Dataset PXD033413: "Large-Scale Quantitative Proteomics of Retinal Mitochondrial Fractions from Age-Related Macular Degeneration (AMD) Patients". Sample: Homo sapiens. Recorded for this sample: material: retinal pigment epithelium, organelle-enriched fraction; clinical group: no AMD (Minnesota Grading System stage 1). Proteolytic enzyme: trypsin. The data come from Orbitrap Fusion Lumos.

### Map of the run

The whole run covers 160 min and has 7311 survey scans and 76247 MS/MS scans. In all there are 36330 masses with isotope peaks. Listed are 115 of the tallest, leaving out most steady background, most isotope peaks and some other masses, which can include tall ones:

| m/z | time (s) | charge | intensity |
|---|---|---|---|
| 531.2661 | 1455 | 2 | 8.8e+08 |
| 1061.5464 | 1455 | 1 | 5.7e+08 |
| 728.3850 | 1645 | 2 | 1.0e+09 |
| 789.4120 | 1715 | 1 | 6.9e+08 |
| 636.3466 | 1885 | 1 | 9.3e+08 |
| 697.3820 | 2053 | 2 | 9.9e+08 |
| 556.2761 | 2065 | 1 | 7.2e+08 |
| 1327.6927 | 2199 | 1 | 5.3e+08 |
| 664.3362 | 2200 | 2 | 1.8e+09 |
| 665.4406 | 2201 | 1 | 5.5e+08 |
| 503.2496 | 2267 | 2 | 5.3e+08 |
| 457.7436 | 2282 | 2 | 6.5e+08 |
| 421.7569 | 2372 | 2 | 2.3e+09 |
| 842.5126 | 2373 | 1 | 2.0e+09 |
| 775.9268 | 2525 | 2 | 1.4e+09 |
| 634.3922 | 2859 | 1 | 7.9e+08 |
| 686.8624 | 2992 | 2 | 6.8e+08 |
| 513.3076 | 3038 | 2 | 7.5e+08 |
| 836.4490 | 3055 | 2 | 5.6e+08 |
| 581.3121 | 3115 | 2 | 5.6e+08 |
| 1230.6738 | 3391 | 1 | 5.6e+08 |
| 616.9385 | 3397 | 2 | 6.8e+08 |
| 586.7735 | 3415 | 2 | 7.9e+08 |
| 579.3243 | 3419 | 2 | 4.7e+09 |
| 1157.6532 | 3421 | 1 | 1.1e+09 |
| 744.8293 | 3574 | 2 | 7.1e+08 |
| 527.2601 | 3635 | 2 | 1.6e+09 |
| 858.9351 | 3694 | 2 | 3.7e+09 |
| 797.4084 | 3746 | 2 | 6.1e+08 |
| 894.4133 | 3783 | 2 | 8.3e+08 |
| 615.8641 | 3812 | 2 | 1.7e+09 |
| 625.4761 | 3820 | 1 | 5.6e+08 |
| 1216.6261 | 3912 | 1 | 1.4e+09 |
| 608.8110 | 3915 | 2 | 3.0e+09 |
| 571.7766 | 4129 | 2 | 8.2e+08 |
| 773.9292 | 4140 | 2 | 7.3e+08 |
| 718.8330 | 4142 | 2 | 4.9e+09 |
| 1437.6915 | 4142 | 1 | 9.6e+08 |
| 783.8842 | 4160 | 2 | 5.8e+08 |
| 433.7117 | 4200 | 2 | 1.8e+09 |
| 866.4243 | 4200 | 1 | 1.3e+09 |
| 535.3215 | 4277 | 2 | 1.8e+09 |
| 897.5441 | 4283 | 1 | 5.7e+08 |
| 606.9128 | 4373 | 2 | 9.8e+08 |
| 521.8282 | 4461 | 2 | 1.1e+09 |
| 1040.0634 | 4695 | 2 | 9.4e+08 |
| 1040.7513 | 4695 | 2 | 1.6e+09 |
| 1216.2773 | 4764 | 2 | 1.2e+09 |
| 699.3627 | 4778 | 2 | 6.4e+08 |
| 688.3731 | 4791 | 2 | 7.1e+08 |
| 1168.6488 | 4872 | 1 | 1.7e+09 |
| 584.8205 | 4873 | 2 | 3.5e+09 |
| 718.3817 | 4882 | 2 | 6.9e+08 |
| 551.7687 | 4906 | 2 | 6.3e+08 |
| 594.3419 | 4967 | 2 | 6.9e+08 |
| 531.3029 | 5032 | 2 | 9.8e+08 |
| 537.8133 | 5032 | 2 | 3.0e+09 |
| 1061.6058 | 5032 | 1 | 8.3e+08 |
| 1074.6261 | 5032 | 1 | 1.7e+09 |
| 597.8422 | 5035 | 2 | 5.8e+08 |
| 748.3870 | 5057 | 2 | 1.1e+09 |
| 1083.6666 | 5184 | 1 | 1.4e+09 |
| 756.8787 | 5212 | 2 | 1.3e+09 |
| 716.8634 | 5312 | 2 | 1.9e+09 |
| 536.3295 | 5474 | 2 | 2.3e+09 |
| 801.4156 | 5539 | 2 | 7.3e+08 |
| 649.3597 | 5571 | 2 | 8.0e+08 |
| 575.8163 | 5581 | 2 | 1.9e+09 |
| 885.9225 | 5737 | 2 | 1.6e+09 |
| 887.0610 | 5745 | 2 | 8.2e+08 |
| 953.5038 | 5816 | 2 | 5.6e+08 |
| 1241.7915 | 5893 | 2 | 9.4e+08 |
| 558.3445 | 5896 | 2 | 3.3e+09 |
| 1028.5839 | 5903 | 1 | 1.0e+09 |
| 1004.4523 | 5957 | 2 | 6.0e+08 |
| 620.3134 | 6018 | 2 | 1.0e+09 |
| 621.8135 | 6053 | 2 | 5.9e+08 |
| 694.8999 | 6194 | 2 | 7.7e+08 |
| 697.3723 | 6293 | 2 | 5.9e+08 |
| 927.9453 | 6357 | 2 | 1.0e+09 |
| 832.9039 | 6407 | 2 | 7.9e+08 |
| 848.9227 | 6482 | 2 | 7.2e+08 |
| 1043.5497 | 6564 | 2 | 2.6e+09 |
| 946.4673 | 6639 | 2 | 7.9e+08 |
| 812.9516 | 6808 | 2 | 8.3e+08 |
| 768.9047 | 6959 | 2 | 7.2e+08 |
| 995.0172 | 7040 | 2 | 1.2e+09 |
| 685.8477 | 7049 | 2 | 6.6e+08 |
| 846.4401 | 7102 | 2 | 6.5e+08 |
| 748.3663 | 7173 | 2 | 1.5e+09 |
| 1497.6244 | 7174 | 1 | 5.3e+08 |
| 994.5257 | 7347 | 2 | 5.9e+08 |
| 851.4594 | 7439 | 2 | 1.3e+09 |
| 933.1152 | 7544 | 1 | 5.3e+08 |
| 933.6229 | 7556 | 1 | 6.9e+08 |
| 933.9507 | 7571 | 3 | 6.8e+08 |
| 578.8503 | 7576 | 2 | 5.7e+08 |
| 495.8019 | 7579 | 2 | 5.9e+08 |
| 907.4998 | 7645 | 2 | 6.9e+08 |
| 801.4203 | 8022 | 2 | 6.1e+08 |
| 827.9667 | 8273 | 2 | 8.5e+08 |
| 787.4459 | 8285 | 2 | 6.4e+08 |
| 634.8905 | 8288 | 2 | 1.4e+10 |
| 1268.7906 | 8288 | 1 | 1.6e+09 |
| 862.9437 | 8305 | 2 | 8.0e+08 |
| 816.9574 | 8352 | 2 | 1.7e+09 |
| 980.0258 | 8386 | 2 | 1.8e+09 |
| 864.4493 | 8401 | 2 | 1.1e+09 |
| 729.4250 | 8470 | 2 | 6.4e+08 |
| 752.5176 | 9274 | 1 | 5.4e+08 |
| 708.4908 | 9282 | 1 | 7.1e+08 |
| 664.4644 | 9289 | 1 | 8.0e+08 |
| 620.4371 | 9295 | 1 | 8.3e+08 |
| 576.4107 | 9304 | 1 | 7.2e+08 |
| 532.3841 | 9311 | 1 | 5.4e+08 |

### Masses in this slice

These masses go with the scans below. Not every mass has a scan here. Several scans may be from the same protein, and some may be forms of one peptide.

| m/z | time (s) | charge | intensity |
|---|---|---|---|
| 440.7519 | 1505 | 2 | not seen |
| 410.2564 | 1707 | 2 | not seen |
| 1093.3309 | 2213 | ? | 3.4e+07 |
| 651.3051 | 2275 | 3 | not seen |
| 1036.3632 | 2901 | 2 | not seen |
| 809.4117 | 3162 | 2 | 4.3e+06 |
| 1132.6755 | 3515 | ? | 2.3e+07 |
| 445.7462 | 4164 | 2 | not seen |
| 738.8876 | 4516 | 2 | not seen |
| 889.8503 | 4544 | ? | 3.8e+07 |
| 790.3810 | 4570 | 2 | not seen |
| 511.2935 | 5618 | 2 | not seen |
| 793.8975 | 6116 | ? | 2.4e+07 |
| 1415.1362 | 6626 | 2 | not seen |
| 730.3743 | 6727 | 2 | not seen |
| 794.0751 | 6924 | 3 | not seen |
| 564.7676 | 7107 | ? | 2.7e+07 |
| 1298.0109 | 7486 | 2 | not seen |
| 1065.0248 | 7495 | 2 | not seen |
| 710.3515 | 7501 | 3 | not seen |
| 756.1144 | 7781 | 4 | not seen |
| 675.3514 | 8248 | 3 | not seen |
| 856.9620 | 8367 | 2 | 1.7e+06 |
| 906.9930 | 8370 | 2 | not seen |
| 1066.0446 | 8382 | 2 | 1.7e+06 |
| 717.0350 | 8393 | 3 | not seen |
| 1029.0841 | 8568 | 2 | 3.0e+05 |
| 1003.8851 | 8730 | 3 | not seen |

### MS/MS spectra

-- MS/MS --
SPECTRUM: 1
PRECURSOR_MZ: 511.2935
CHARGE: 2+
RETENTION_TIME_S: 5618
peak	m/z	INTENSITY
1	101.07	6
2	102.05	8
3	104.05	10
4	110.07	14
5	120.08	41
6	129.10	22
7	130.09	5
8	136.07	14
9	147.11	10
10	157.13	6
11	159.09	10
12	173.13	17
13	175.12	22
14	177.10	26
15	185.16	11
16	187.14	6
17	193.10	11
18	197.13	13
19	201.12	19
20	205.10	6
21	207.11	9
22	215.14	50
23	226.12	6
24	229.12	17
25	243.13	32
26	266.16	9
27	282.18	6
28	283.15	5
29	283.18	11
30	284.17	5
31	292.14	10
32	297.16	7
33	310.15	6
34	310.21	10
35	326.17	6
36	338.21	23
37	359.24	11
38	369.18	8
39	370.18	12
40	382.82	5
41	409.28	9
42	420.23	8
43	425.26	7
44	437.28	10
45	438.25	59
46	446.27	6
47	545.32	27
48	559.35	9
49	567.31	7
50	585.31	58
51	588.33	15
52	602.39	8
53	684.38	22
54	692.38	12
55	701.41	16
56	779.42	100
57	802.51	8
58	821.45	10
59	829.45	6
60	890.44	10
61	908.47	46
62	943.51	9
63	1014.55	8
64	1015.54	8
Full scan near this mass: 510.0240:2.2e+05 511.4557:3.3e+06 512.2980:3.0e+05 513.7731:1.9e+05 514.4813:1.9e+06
Candidate: [Gln->pyro-Glu]-QLLVFPGHK (prob. 0.99)
From: WD repeat domain phosphoinositide-interacting protein 4 (WDR45, Q9Y484)
Ions assigned: y4 = 438.25; y5 = 585.31; imm. F = 120.08; b3 = 338.21; y1-H2O = 129.10; y6 = 684.38; imm. H = 110.07; a2 = 197.13; int PGH = 292.14; a3 = 310.21; y1 = 147.11; b4 = 437.28; a4 = 409.28; b2-H2O = 207.11; y2-H2O = 266.16; y4-H2O = 420.23; imm. Q = 101.07; y2 = 284.17; y1-NH3 = 130.09
Another precursor seems to contribute: LESFWALR, 2+, precursor 511.27. Ions: y1 = 175.12; b2 = 243.13; y3 = 359.24; y4 = 545.32; y5 = 692.38; y6 = 779.42

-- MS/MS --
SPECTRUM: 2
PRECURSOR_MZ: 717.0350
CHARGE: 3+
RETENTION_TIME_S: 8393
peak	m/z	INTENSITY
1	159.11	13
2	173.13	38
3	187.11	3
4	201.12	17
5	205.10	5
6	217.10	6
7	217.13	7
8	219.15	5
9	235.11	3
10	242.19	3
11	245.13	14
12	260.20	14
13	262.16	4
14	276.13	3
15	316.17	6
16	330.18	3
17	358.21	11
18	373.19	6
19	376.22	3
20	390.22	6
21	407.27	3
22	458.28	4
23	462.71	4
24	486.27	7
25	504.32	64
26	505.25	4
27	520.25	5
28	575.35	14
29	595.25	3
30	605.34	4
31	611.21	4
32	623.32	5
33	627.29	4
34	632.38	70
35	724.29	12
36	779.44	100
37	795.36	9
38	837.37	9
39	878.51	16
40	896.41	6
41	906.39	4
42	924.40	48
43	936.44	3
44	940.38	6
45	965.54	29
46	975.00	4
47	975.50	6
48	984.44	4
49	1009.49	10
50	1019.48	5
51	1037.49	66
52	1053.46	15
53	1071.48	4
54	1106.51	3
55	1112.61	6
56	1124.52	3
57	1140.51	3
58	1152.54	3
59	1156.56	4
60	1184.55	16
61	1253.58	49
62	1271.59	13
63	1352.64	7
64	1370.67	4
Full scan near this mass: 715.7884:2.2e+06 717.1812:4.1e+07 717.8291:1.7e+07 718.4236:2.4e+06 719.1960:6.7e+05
Candidate: TVIGDHGDELFSVFGAPFLK (prob. 0.99)
From: Liver carboxylesterase 1 (CES1, P23141)
Ions assigned: y7 = 779.44; y6 = 632.38; b10 = 1037.49; y4 = 504.32; b12-H2O = 1253.58; b9 = 924.40; a2 = 173.13; y9 = 965.54; b2 = 201.12; b11 = 1184.55; y8 = 878.51; y2 = 260.20; int PF = 245.13; y5 = 575.35; int SV-CO = 159.11; b12 = 1271.59; int PFL = 358.21; a10 = 1009.49; b8 = 795.36; b13-H2O = 1352.64; int PF-CO = 217.13; y10 = 1112.61; int FGAP = 373.19; y7++ = 390.22; y18++ M+1 = 975.50; a9 = 896.41; int FS-H2O = 217.10; int APF = 316.17; b6 = 623.32; b10-H2O = 1019.48; int FG = 205.10; b12-H2O++ = 627.29; b13 = 1370.67; b9++ = 462.71; b9-H2O = 906.39; y18++ = 975.00; a11 = 1156.56; y3 = 407.27; int FS = 235.11; int FGA = 276.13; b18-H2O++ = 936.44; y2-H2O = 242.19; int SV = 187.11

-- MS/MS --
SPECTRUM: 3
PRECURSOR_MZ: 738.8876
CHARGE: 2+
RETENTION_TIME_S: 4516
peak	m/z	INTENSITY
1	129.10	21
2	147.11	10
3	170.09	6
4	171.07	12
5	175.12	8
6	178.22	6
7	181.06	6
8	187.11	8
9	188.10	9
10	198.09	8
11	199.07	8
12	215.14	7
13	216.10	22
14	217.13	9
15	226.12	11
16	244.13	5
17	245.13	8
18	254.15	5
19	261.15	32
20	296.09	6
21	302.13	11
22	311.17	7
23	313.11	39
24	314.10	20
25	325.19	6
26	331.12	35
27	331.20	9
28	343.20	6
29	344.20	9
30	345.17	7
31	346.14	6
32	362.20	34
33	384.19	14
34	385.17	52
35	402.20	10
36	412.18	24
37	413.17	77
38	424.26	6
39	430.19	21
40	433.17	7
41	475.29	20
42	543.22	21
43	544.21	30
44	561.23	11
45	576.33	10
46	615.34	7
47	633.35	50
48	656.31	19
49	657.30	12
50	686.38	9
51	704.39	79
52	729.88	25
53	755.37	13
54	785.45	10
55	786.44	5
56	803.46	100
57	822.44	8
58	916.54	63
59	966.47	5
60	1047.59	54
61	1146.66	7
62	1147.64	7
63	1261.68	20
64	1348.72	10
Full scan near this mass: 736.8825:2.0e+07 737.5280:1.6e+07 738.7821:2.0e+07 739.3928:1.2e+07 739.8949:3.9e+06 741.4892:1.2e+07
Candidate: QSDVMIVAGTLTNK (prob. 0.99)
From: NADH dehydrogenase [ubiquinone] iron-sulfur protein 7, mitochondrial (NDUFS7, O75251)
Ions assigned: y8 = 803.46; y7 = 704.39; b4-NH3 = 413.17; y9 = 916.54; y10 = 1047.59; y6 = 633.35; b3-H2O = 313.11; b3 = 331.12; y3 = 362.20; y2 = 261.15; b5-NH3 = 544.21; precursor-H2O++ = 729.88; b4-H2O = 412.18; b2 = 216.10; y1-H2O = 129.10; b5-H2O = 543.22; b4 = 430.19; y12 = 1261.68; b3-NH3 = 314.10; y4 = 475.29; b6-H2O = 656.31; b7-H2O = 755.37; b5 = 561.23; int SDV = 302.13; a4 = 402.20; y1 = 147.11; y13 = 1348.72; y8-H2O = 785.45; y5 = 576.33; y3-H2O = 344.20; int MI-CO = 217.13; y7-H2O = 686.38; a2 = 188.10; b2-NH3 = 199.07; b2-H2O = 198.09; int MI = 245.13; y11 = 1146.66; y3-NH3 = 345.17; int SDVM = 433.17; int TL = 215.14; y6-H2O = 615.34; int DVM = 346.14; int AGTL = 343.20; y2-NH3 = 244.13; y8-NH3 = 786.44

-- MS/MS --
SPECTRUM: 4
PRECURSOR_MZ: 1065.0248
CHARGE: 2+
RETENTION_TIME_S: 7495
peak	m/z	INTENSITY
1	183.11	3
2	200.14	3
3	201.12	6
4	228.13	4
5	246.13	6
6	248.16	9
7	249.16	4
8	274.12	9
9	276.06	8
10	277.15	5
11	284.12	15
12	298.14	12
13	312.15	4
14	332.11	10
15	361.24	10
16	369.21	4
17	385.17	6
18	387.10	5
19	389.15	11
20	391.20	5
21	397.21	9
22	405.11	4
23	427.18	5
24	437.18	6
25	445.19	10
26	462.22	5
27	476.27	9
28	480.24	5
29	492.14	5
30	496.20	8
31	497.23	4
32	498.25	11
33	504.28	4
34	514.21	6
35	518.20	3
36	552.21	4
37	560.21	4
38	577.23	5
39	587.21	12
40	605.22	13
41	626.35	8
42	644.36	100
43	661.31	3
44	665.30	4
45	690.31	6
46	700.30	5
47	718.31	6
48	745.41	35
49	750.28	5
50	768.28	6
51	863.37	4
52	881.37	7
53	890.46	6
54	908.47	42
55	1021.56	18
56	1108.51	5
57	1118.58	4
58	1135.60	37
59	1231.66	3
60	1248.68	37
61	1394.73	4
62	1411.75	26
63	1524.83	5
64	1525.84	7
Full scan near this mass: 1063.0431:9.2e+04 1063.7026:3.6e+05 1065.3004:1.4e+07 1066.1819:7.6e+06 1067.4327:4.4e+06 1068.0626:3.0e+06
Candidate: LSEDC[Carbamidomethyl]LYLNIYTPADLTK (prob. 0.99)
From: Liver carboxylesterase 1 (CES1, P23141) (or a close relative)
Ions assigned: y6 = 644.36; y8 = 908.47; y10 = 1135.60; y11 = 1248.68; y7 = 745.41; y12 = 1411.75; y9 = 1021.56; int PAD = 284.12; b5 = 605.22; b5-H2O = 587.21; int PADLT = 498.25; int DC[Carbamidomethyl]L = 389.15; int SED = 332.11; y3 = 361.24; b4 = 445.19; y4 = 476.27; int PADL = 397.21; int C[Carbamidomethyl]L = 274.12; y2 = 248.16; int DC[Carbamidomethyl] = 276.06; y6-H2O = 626.35; b7 = 881.37; y13 M+1 = 1525.84; int C[Carbamidomethyl]LY = 437.18; b6 = 718.31; int TPAD = 385.17; int C[Carbamidomethyl]L-CO = 246.13; b2 = 201.12; y8-H2O = 890.46; a6 = 690.31; y13 = 1524.83; int YLN = 391.20; int EDC[Carbamidomethyl]-H2O = 387.10; int LY = 277.15; int SEDC[Carbamidomethyl] = 492.14; b4-H2O = 427.18; b6-H2O = 700.30; a5 = 577.23; b7-H2O = 863.37; int DC[Carbamidomethyl]LY = 552.21; int EDC[Carbamidomethyl] = 405.11; y10-NH3 = 1118.58; b3-H2O = 312.15; int LYLN = 504.28; int LN = 228.13; int LY-CO = 249.16; y12-NH3 = 1394.73; int LN-CO = 200.14; y11-NH3 = 1231.66; b2-H2O = 183.11

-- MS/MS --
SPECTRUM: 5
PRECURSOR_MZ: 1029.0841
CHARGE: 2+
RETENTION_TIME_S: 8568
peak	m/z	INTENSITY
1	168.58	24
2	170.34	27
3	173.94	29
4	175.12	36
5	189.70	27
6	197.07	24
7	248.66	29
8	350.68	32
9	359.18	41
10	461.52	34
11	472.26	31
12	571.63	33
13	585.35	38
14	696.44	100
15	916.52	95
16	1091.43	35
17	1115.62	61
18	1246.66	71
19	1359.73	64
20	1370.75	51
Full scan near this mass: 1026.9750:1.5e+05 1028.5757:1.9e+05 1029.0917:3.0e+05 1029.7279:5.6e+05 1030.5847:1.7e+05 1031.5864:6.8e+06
Candidate: LLMNLILMQAGYPPITIR (prob. 0.90)
From: Protein adenylyltransferase FICD (FICD, Q9BVA6)
Ions assigned: y6 = 696.44; y8 = 916.52; y11 = 1246.66; y12 = 1359.73; y10 = 1115.62; int LMN = 359.18; b5 = 585.35; y1 = 175.12; b4 = 472.26

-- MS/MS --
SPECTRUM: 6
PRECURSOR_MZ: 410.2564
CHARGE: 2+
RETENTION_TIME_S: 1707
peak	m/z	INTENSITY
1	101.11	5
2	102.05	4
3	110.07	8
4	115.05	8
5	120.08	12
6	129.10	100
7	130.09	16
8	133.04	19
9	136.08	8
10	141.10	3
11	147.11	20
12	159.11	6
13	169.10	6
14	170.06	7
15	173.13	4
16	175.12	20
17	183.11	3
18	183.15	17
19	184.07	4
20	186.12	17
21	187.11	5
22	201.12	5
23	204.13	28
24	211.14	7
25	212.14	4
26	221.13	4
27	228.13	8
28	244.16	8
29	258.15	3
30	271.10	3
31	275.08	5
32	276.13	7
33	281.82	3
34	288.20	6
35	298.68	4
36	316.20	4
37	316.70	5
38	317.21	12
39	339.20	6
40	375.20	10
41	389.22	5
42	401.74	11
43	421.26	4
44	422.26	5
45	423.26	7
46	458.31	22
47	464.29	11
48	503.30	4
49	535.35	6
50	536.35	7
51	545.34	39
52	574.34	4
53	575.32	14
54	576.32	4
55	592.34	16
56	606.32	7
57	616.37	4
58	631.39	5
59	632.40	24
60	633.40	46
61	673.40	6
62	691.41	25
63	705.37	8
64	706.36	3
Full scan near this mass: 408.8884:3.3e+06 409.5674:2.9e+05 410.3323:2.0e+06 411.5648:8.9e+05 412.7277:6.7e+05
Candidate: KVQFLGK (prob. 0.99)
From: Trafficking protein particle complex subunit 2 (TRAPPC2, P0DI81)
Ions assigned: y1-H2O = 129.10; y2 = 204.13; y6 = 691.41; y1 = 147.11; y2-H2O = 186.12; y1-NH3 = 130.09; y5 = 592.34; y5-NH3 = 575.32; imm. F = 120.08; precursor-NH3++ = 401.74; y4 = 464.29; int VQF = 375.20; b2-NH3 = 211.14; b6 = 673.40; b3-NH3 = 339.20; int QFL = 389.22; y2-NH3 = 187.11; a1 = 101.11; b5 = 616.37; b4 = 503.30

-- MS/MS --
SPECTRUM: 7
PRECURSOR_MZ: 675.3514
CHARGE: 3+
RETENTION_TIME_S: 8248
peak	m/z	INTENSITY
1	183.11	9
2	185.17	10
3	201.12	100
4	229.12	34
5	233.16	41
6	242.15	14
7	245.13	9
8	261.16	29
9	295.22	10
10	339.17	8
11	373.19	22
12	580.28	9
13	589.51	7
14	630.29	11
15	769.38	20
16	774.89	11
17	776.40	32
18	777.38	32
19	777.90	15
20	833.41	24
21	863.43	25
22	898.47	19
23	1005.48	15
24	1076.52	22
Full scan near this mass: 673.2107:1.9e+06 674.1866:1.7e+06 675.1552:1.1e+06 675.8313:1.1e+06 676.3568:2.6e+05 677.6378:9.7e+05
Candidate: DILQQVVDHLSPVSTMNK (prob. 0.90)
From: Putative pre-mRNA-splicing factor ATP-dependent RNA helicase DHX32 (DHX32, Q7L7V1)
Ions assigned: a2 = 201.12; b2 = 229.12; y7 = 776.40; y2 = 261.16; y8 = 863.43; y15-NH3++ = 833.41; y14-NH3++ = 769.38; y16++ = 898.47; y14++ = 777.90; int LQ = 242.15; int PVSTMN = 630.29; y5 = 580.28

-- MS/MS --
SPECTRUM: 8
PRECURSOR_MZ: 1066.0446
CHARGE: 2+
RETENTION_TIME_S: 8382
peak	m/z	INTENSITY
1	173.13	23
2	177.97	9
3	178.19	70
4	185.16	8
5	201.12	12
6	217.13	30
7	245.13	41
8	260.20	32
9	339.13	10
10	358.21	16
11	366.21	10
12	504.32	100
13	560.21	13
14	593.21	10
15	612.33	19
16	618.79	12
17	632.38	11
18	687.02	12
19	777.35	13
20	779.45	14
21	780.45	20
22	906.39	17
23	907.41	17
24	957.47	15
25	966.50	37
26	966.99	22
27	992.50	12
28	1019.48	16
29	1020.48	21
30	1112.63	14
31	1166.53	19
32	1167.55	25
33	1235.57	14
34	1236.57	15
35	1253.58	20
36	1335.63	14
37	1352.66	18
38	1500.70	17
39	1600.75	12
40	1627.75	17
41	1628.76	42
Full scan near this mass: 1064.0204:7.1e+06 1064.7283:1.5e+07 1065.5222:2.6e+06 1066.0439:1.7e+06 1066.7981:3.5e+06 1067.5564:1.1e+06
Candidate: TVIGD[Dehydrated]HGDELFSVFGAPFLK (prob. 0.45); alternatively TVIGDHGD[Dehydrated]ELFSVFGAPFLK (prob. 0.35); alternatively something else (prob. 0.20)
The peaks do not settle the modification site.
From: Liver carboxylesterase 1 (CES1, P23141)
Ions assigned, assuming the first: y4 = 504.32; int PF = 245.13; y2 = 260.20; int PF-CO = 217.13; a2 = 173.13; b12 = 1253.58; b11 = 1166.53; b13 = 1352.66; b16 = 1627.75; b9 = 906.39; int PFL = 358.21; b10 = 1019.48; b12-H2O M+1 = 1236.57; y18-NH3++ = 957.47; b12-H2O = 1235.57; y10 = 1112.63; y7 = 779.45; b8 = 777.35; b2 = 201.12; y6 = 632.38

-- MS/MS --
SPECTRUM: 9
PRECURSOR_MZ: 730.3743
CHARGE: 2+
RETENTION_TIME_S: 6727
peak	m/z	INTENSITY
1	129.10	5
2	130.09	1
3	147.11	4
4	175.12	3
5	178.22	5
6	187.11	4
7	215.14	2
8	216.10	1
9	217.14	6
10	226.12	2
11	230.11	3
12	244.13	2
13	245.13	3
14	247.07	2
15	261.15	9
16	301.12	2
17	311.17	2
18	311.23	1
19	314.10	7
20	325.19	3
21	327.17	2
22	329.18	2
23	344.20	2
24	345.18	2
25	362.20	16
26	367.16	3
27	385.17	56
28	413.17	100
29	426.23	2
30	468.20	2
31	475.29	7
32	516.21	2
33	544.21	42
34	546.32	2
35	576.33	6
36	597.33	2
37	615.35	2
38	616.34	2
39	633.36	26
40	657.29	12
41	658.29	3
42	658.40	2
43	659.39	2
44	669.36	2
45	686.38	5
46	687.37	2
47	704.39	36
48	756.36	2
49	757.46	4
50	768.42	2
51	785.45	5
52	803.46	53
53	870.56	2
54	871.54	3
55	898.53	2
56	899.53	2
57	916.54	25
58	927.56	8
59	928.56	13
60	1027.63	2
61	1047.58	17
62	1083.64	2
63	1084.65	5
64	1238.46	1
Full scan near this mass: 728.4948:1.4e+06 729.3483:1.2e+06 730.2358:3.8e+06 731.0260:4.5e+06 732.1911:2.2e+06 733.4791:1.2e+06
Relative to scan 3, the neutral mass is about 17.03 Da lighter. Shared peaks include scan 3's y3, y4, y5, y6, y7, y8, y9 and y10. Shifted by that mass: scan 3's b3 to 314.10, b4 to 413.17, b5 to 544.21.
Candidate: [Gln->pyro-Glu]-QSDVMIVAGTLTNK (prob. 0.99)
From: NADH dehydrogenase [ubiquinone] iron-sulfur protein 7, mitochondrial (NDUFS7, O75251)
Ions assigned: b4 = 413.17; a4 = 385.17; y8 = 803.46; b5 = 544.21; y7 = 704.39; y6 = 633.36; y9 = 916.54; y10 = 1047.58; y3 = 362.20; b6 = 657.29; y2 = 261.15; y4 = 475.29; b3 = 314.10; int MI-CO = 217.14; y5 = 576.33; y8-H2O = 785.45; y1-H2O = 129.10; y7-H2O = 686.38; y1 = 147.11; int MI = 245.13; int AGT = 230.11; a5 = 516.21; y2-NH3 = 244.13; int LTN-H2O = 311.17; y6-H2O = 615.35; int VMI = 344.20; b7 = 756.36; int LTN = 329.18; y9-H2O = 898.53; int TL = 215.14; y3-NH3 = 345.18; int TN = 216.10; y1-NH3 = 130.09

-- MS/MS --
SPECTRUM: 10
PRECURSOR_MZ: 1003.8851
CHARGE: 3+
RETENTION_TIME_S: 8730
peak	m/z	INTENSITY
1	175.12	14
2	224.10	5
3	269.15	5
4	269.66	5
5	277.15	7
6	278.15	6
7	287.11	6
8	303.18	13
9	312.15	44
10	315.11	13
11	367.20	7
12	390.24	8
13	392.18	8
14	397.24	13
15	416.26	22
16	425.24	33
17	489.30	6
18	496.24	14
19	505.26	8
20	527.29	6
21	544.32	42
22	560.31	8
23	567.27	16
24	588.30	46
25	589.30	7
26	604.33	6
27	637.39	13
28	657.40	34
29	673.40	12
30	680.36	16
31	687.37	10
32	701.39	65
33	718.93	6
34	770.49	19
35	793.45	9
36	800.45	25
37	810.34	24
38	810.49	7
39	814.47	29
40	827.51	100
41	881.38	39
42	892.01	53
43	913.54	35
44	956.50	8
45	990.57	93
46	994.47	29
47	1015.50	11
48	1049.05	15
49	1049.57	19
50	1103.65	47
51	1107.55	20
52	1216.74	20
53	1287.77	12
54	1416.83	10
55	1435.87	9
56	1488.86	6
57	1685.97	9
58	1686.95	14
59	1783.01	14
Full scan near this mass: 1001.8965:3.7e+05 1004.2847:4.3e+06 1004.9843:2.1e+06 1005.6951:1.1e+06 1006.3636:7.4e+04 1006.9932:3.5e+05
Candidate: IVPVDIYIPGC[Carbamidomethyl]PPTAEALLYGILQLQR (prob. 0.99)
From: NADH dehydrogenase [ubiquinone] iron-sulfur protein 7, mitochondrial (NDUFS7, O75251)
Ions assigned: y7 = 827.51; y8 = 990.57; int PVDIYI = 701.39; y16++ = 892.01; y9 = 1103.65; int PVDIY = 588.30; int PVD = 312.15; y4 = 544.32; b8 = 913.54; y5 = 657.40; int PVDI = 425.24; b7 = 800.45; y3 = 416.26; y10 = 1216.74; y6 = 770.49; int PPTAEA = 567.27; y19++ = 1049.05; y1 = 175.12; int PPTAE = 496.24; y16 = 1783.01; y2 = 303.18; b6 = 637.39; int PGC[Carbamidomethyl] = 315.11; y11 = 1287.77; y12 = 1416.83; y15 = 1685.97; int DIYI = 505.26; int IYI = 390.24; int IY = 277.15; int PPTA = 367.20; y4-NH3 = 527.29

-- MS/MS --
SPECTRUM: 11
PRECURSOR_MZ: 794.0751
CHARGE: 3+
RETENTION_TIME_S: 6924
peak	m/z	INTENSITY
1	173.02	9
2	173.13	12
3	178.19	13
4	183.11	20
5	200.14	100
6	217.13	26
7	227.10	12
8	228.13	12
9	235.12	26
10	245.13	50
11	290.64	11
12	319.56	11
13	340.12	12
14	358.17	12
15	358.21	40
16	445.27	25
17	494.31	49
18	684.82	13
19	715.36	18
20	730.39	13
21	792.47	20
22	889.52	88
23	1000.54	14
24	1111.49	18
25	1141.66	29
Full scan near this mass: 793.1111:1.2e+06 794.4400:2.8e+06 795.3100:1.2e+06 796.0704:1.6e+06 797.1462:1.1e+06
Candidate: NLPFLIEDYEEQPGLQPHIK (prob. 0.60); alternatively something else (prob. 0.40)
From: Tetratricopeptide repeat protein 13 (TTC13, Q8NBP0), if the peptide is right
Ions assigned: a2 = 200.14; y8 = 889.52; int PF = 245.13; y4 = 494.31; int LPF = 358.21; int PH = 235.12; int PF-CO = 217.13; y8++ = 445.27; y7 = 792.47; int PFLIED = 715.36; b2 = 228.13

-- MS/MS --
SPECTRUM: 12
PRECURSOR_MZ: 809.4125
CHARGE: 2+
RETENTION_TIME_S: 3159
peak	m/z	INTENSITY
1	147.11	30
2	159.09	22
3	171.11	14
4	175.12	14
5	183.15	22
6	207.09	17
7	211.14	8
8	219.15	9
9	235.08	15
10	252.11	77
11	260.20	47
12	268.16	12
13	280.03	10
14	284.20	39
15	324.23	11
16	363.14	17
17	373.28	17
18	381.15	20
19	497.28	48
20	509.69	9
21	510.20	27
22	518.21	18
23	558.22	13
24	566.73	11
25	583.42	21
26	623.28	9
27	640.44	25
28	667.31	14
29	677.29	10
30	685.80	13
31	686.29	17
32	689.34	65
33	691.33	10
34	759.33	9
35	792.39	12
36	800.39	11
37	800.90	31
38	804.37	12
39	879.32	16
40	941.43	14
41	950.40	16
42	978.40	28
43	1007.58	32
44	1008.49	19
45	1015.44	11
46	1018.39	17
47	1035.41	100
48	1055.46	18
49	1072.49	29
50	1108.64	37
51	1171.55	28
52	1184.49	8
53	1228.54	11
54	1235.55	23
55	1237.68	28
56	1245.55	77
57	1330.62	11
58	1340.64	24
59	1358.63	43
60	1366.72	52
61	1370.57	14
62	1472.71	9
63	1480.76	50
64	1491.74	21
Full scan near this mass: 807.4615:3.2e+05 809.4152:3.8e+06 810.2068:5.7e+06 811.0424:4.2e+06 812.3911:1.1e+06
Candidate: HNEETGD[Dehydrated]NVGPLIIK (prob. 0.85); alternatively something else (prob. 0.15)
From: CDGSH iron-sulfur domain-containing protein 1 (CISD1, Q9NZ45)
Ions assigned: b10 = 1035.41; b2 = 252.11; b12 = 1245.55; y13 = 1366.72; y14 = 1480.76; y2 = 260.20; b13 = 1358.63; y11 = 1108.64; y10 = 1007.58; precursor-NH3++ = 800.90; y1 = 147.11; b9 = 978.40; y12 = 1237.68; b4 = 510.20; y6 = 640.44; int PL-CO = 183.15; y5 = 583.42; b3 = 381.15; b10++ = 518.21; b10-NH3 = 1018.39; b3-H2O = 363.14; y3 = 373.28; a9 = 950.40; b8 = 879.32; b2-NH3 = 235.08; b11-NH3++ = 558.22; int GPL = 268.16; b11++ = 566.73; int PLI = 324.23; b12++ = 623.28; b10-NH3++ = 509.69; int PL = 211.14

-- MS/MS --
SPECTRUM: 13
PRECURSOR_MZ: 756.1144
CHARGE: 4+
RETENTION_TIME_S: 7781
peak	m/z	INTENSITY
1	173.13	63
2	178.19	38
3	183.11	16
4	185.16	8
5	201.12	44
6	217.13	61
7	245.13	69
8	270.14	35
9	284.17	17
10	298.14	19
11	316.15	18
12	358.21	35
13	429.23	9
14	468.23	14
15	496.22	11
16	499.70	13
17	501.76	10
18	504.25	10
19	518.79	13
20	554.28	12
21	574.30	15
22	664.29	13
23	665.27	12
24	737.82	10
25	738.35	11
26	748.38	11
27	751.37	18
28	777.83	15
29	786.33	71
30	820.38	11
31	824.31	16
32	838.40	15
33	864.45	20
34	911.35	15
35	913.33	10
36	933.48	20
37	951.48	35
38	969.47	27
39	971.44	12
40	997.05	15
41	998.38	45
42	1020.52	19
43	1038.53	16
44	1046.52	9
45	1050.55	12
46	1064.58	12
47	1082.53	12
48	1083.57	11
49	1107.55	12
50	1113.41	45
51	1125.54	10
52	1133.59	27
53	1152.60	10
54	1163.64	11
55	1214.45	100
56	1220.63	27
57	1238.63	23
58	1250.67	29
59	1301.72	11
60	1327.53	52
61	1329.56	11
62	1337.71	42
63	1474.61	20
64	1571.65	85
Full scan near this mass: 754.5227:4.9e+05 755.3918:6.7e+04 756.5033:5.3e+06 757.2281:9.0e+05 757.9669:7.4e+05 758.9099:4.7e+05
Candidate: LSSIDGLHQISSIVPFLTDSSC[Carbamidomethyl]C[Carbamidomethyl]GYHK (prob. 0.99)
From: Protein sel-1 homolog 3 (SEL1L3, Q68CR1)
Ions assigned: y10 = 1214.45; y13 = 1571.65; y13++ = 786.33; int PF = 245.13; a2 = 173.13; int PF-CO = 217.13; y11 = 1327.53; y8 = 998.38; y9 = 1113.41; b2 = 201.12; b9 = 951.48; int PFL = 358.21; b3-H2O = 270.14; b12-H2O = 1220.63; b11-H2O = 1133.59; b12 = 1238.63; y12 = 1474.61; b9-H2O = 933.48; int SID-H2O = 298.14; int SID = 316.15; y2 = 284.17; b2-H2O = 183.11; y6 = 824.31; y7 = 911.35; y13-NH3++ = 777.83; y8++ = 499.70; y5 = 664.29; b10 = 1064.58; y12++ = 737.82; y4 = 504.25

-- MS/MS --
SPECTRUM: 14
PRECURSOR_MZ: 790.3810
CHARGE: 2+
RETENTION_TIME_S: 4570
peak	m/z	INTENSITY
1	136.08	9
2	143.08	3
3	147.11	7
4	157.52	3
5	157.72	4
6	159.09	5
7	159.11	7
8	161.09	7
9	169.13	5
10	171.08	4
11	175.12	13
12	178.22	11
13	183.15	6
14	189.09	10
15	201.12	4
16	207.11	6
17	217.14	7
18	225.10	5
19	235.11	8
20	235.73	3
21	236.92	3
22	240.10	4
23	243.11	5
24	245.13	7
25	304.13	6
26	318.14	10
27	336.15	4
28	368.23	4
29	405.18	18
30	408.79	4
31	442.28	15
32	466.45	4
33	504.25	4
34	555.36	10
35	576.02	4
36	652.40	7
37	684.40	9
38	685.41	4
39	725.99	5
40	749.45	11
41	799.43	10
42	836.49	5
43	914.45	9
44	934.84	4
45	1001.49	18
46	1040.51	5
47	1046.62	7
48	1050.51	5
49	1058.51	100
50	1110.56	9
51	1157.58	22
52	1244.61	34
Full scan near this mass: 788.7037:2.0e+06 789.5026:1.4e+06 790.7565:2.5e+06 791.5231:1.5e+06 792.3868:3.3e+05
Candidate: TSFSVGSDDELGPIR (prob. 0.99)
From: Rho GTPase-activating protein 35 (ARHGAP35, Q9NRY4)
Ions assigned: y10 = 1058.51; y12 = 1244.61; y11 = 1157.58; b4-H2O = 405.18; y9 = 1001.49; y4 = 442.28; y1 = 175.12; y7 = 799.43; b3-H2O = 318.14; y5 = 555.36; b2 = 189.09; y6 = 684.40; y8 = 914.45; int SF = 235.11; a2 = 161.09; int SF-CO = 207.11; y10-H2O = 1040.51; b2-H2O = 171.08; b3 = 336.15; y3-NH3 = 368.23

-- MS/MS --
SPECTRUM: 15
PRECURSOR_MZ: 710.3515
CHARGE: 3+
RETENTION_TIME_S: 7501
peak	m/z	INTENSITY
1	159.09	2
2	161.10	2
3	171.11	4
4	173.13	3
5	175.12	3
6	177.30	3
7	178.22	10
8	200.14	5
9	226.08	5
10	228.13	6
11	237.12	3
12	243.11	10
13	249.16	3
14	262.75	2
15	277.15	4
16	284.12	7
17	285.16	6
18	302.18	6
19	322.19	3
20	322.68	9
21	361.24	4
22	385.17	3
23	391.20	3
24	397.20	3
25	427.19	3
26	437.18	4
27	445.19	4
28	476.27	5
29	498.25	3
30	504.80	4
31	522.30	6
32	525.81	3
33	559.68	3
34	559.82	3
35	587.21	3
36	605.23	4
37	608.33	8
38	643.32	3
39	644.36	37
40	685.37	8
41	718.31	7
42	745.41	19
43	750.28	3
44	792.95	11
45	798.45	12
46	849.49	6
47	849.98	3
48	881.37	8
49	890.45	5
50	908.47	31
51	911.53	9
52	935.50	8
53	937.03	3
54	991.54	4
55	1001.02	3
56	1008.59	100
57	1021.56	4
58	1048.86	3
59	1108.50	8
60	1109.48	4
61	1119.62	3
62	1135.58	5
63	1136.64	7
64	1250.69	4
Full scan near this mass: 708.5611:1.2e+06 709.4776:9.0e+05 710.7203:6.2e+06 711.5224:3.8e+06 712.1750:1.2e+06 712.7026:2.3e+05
Same neutral mass as scan 4, at another charge and at about the same time. Recurring here: that scan's b6, b7, y3, y4, y6, y7, y8 and y9.
Candidate: LSEDC[Carbamidomethyl]LYLNIYTPADLTK (prob. 0.99)
From: Liver carboxylesterase 1 (CES1, P23141) (or a close relative)
Ions assigned: y6 = 644.36; y8 = 908.47; y7 = 745.41; y6++ = 322.68; b9 = 1108.50; b7 = 881.37; int PAD = 284.12; b6 = 718.31; y4 = 476.27; y8-H2O = 890.45; y9 = 1021.56; int C[Carbamidomethyl]LY = 437.18; y3 = 361.24; b4 = 445.19; b5 = 605.23; int TPAD = 385.17; b5-H2O = 587.21; int PADL = 397.20; int YLN = 391.20; a2 = 173.13
Another precursor seems to contribute: GINQPIIYSIFR, 2+, precursor 710.90. Ions: b2 = 171.11; y1 = 175.12; b3 = 285.16; y2 = 322.19; y4 = 522.30; y5 = 685.37; y6 = 798.45; y7 = 911.53; y8 = 1008.59; y10 = 1250.69

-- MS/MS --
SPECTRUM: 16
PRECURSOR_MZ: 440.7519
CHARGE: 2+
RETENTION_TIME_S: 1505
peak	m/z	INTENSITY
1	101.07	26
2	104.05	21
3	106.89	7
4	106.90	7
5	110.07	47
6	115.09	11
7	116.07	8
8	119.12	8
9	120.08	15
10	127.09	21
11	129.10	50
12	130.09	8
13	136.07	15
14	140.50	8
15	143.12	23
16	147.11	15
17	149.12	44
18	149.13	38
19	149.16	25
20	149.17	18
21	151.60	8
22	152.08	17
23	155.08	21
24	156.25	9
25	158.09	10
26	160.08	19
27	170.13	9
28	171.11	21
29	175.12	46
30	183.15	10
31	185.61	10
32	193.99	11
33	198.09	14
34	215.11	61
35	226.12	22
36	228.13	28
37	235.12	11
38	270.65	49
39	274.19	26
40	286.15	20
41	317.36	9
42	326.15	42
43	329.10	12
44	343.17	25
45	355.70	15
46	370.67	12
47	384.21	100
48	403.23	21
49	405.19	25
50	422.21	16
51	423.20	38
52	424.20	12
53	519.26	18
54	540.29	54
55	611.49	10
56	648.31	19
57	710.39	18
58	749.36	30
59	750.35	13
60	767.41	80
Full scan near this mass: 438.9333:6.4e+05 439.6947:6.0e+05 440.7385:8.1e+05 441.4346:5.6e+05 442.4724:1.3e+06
Candidate: IGGLHEVR (prob. 0.99)
From: Peroxisomal ATPase PEX1 (PEX1, O43933)
Ions assigned: y7++ = 384.21; y7 = 767.41; y4 = 540.29; y4++ = 270.65; imm. H = 110.07; y1 = 175.12; b3 = 228.13; y2 = 274.19; a2 = 143.12; b2 = 171.11; y6 = 710.39; y6++ = 355.70; y1-NH3 = 158.09

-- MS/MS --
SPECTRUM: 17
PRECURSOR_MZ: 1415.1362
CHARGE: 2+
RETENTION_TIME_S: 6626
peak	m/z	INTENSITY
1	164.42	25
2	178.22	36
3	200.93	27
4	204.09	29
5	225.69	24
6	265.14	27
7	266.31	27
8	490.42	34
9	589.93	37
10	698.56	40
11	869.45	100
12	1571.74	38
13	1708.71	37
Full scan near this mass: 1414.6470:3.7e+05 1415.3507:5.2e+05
Candidate: AGSPLC[Carbamidomethyl]NSNLQDSEEDIEPSYSLFR picked at isotope +1 (prob. 0.60); alternatively something else (prob. 0.40)
From: Rho GTPase-activating protein 35 (ARHGAP35, Q9NRY4), if the peptide is right
Ions assigned: y7 = 869.45; y13 = 1571.74

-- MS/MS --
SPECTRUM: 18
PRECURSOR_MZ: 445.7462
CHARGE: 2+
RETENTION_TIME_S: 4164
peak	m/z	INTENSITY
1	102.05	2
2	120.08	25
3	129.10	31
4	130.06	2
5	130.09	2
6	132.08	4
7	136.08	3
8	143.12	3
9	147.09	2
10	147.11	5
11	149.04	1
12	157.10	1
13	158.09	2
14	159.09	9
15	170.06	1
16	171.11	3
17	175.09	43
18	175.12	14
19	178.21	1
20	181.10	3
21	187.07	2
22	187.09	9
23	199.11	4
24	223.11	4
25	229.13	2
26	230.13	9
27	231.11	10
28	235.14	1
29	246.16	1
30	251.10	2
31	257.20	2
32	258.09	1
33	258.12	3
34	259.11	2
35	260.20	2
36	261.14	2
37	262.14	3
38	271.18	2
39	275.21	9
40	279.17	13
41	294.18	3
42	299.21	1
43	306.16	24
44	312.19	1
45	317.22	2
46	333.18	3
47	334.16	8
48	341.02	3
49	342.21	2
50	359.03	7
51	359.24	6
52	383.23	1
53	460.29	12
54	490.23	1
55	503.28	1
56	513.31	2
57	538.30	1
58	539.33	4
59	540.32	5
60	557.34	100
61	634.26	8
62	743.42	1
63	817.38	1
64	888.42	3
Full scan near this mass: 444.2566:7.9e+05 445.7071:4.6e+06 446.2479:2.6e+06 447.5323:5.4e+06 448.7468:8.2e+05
Candidate: FWPTIAR (prob. 0.99)
From: Glycine dehydrogenase (decarboxylating), mitochondrial (GLDC, P23378)
Ions assigned: y5 = 557.34; imm. F = 120.08; a2 = 306.16; y1 = 175.12; y5++ = 279.17; y4 = 460.29; imm. W = 159.09; b2 = 334.16; y3 = 359.24; y5-NH3 = 540.32; y5-H2O = 539.33; int PT = 199.11; int PT-H2O = 181.10; int PT-CO = 171.11; int PTI-H2O = 294.18; y2-NH3 = 229.13; y3-NH3 = 342.21; y1-NH3 = 158.09; y6 = 743.42; y2 = 246.16; int PTI = 312.19; int PTIA = 383.23

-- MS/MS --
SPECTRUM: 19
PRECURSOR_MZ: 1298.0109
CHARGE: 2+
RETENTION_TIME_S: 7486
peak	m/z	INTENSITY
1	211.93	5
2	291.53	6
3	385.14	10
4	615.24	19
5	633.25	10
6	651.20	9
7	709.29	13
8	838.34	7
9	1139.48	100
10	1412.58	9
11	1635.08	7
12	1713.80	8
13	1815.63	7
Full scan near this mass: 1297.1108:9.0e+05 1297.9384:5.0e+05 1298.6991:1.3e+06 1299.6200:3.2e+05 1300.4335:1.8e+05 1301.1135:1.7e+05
Candidate: [Gln->pyro-Glu]-QTGDFTFEC[Carbamidomethyl]NC[Carbamidomethyl]LPGFEGSTC[Carbamidomethyl]ER (prob. 0.90)
From: Neurogenic locus notch homolog protein 2 (NOTCH2, Q04721)
Ions assigned: y10 = 1139.48; b6-H2O = 615.24; y6 = 709.29; b4 = 385.14; b6 = 633.25; y12 = 1412.58; y7 = 838.34

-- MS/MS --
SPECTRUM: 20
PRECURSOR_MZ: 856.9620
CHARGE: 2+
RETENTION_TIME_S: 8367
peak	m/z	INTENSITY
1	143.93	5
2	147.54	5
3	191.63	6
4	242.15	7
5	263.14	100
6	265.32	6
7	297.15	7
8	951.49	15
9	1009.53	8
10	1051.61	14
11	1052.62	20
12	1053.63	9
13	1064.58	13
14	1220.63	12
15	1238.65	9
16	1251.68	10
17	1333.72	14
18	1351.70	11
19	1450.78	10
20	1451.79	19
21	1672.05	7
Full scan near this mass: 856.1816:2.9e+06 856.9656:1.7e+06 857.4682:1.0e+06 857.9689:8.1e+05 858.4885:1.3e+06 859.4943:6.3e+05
Against scan 13, this peptide measures about 1308.52 Da lighter. Shared peaks include that scan's b9, b10 and b12. Moved by the same mass: that scan's y13 to 263.14 (y2 here).
Candidate: LSSIDGLHQISSIVPF (prob. 0.90)
From: Protein sel-1 homolog 3 (SEL1L3, Q68CR1)
Ions assigned: y2 = 263.14; b9 = 951.49; b13-H2O = 1333.72; b10 = 1064.58; b12-H2O = 1220.63; b13 = 1351.70; b14 = 1450.78; b12 = 1238.65; int QI = 242.15

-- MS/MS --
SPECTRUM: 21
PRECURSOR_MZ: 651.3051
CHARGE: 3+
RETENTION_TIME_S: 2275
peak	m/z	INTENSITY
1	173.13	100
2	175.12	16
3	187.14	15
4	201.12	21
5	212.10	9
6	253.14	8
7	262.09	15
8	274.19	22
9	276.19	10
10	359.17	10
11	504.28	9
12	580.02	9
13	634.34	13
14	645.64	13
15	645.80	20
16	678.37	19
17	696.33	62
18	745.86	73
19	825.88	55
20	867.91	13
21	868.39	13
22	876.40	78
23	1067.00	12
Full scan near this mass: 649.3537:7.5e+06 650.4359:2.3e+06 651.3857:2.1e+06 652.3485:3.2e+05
Candidate: SLTC[Carbamidomethyl]VTSSHWDRPYSR (prob. 0.90)
From: Glycine dehydrogenase (decarboxylating), mitochondrial (GLDC, P23378)
Ions assigned: a2 = 173.13; y14++ = 876.40; y12++ = 745.86; y11++ = 696.33; y13++ = 825.88; b2 = 201.12; y10++ = 645.80; y5 = 678.37; y1 = 175.12; int TC[Carbamidomethyl] = 262.09; precursor-NH3+++ = 645.64

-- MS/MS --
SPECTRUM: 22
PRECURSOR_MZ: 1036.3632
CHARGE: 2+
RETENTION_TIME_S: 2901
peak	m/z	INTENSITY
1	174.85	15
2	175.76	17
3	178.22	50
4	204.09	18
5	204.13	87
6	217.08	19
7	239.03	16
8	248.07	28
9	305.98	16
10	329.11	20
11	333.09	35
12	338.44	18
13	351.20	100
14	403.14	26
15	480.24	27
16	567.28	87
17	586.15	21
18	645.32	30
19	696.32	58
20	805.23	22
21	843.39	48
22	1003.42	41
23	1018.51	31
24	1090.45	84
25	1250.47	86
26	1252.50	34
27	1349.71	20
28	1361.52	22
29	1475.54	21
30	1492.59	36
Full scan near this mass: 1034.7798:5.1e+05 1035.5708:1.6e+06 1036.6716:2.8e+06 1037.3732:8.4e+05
Candidate: GDC[Carbamidomethyl]SC[Carbamidomethyl]NQC[Carbamidomethyl]SC[Carbamidomethyl]FESEFGK (prob. 0.99)
From: Integrin beta-5 (ITGB5, P18084)
Ions assigned: y3 = 351.20; y5 = 567.28; y2 = 204.13; y10 = 1250.47; y9 = 1090.45; y6 = 696.32; y7 = 843.39; y8 = 1003.42; y12 = 1492.59; b3 = 333.09; int C[Carbamidomethyl]S = 248.07; y4 = 480.24; int C[Carbamidomethyl]NQ = 403.14; y11-NH3 = 1361.52; b7-NH3 = 805.23; y12-NH3 = 1475.54

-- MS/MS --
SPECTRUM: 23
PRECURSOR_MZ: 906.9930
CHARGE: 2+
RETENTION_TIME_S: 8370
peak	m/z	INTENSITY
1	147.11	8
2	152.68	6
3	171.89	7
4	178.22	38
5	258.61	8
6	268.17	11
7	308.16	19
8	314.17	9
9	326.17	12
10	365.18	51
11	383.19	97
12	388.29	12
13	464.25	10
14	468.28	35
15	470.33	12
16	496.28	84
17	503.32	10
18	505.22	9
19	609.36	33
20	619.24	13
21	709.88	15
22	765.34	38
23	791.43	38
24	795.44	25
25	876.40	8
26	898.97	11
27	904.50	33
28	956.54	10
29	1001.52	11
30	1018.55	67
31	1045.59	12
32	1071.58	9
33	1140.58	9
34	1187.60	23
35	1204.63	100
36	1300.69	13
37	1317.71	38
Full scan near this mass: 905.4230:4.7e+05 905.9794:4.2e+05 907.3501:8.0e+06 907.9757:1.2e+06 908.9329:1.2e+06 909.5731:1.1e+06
Candidate: [Gln->pyro-Glu]-QITGLLWNLSSNDKLK (prob. 0.99)
From: a variant or close relative of Plakophilin-2 (PKP2, Q99959)
Ions assigned: y10 = 1204.63; b4 = 383.19; b5 = 496.28; y9 = 1018.55; b4-H2O = 365.18; y7 = 791.43; y11 = 1317.71; a5 = 468.28; y8 = 904.50; b6 = 609.36; b7 = 795.44; y10-NH3 = 1187.60; b3-H2O = 308.16; y11-NH3 = 1300.69; b3 = 326.17; y3 = 388.29; y9-NH3 = 1001.52; y4 = 503.32; y1 = 147.11

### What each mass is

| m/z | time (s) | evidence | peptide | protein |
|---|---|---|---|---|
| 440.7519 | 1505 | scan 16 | IGGLHEVR | PEX1 |
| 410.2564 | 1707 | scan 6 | KVQFLGK | TRAPPC2 |
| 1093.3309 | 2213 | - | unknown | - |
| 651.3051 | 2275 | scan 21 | SLTC[Carbamidomethyl]VTSSHWDRPYSR | GLDC |
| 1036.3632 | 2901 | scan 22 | GDC[Carbamidomethyl]SC[Carbamidomethyl]NQC[Carbamidomethyl]SC[Carbamidomethyl]FESEFGK | ITGB5 |
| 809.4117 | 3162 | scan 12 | HNEETGD[Dehydrated]NVGPLIIK | CISD1 |
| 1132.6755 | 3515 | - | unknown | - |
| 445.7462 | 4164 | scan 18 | FWPTIAR | GLDC |
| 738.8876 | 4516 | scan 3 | QSDVMIVAGTLTNK | NDUFS7 |
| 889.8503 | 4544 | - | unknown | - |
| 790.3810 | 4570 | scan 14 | TSFSVGSDDELGPIR | ARHGAP35 |
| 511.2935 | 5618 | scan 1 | [Gln->pyro-Glu]-QLLVFPGHK | WDR45 |
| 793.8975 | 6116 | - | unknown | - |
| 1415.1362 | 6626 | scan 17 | AGSPLC[Carbamidomethyl]NSNLQDSEEDIEPSYSLFR picked at isotope +1 (uncertain) | ARHGAP35, if the peptide is right |
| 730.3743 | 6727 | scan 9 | [Gln->pyro-Glu]-QSDVMIVAGTLTNK | NDUFS7 |
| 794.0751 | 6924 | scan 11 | NLPFLIEDYEEQPGLQPHIK (uncertain) | TTC13, if the peptide is right |
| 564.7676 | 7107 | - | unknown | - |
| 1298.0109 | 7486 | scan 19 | [Gln->pyro-Glu]-QTGDFTFEC[Carbamidomethyl]NC[Carbamidomethyl]LPGFEGSTC[Carbamidomethyl]ER | NOTCH2 |
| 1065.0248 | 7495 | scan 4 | LSEDC[Carbamidomethyl]LYLNIYTPADLTK | CES1 (or a close relative) |
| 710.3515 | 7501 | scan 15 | LSEDC[Carbamidomethyl]LYLNIYTPADLTK | CES1 (or a close relative) |
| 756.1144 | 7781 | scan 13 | LSSIDGLHQISSIVPFLTDSSC[Carbamidomethyl]C[Carbamidomethyl]GYHK | SEL1L3 |
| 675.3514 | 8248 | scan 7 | DILQQVVDHLSPVSTMNK | DHX32 |
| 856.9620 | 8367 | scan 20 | LSSIDGLHQISSIVPF | SEL1L3 |
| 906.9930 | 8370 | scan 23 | [Gln->pyro-Glu]-QITGLLWNLSSNDKLK | a variant or close relative of PKP2 |
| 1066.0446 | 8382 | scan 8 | TVIGD[Dehydrated]HGDELFSVFGAPFLK (site uncertain) | CES1 |
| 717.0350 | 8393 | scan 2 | TVIGDHGDELFSVFGAPFLK | CES1 |
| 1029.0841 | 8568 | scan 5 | LLMNLILMQAGYPPITIR | FICD |
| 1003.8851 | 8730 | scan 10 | IVPVDIYIPGC[Carbamidomethyl]PPTAEALLYGILQLQR | NDUFS7 |

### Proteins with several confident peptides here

- Scans 2, 4, 8 and 15: 2 peptides of Liver carboxylesterase 1 (CES1, P23141). These scans cover residues 112-129 and 463-482 of its 567 residues. 1 of the peptides could also come from a close relative.
- Scans 3, 9 and 10: 2 peptides of NADH dehydrogenase [ubiquinone] iron-sulfur protein 7, mitochondrial (NDUFS7, O75251). These scans cover residues 116-129 and 173-199 of its 213 residues.
- Scans 13 and 20: 2 peptides of Protein sel-1 homolog 3 (SEL1L3, Q68CR1). These scans cover residues 545-571 of its 1132 residues.
- Scans 18 and 21: 2 peptides of Glycine dehydrogenase (decarboxylating), mitochondrial (GLDC, P23378). These scans cover residues 951-966 and 982-988 of its 1020 residues.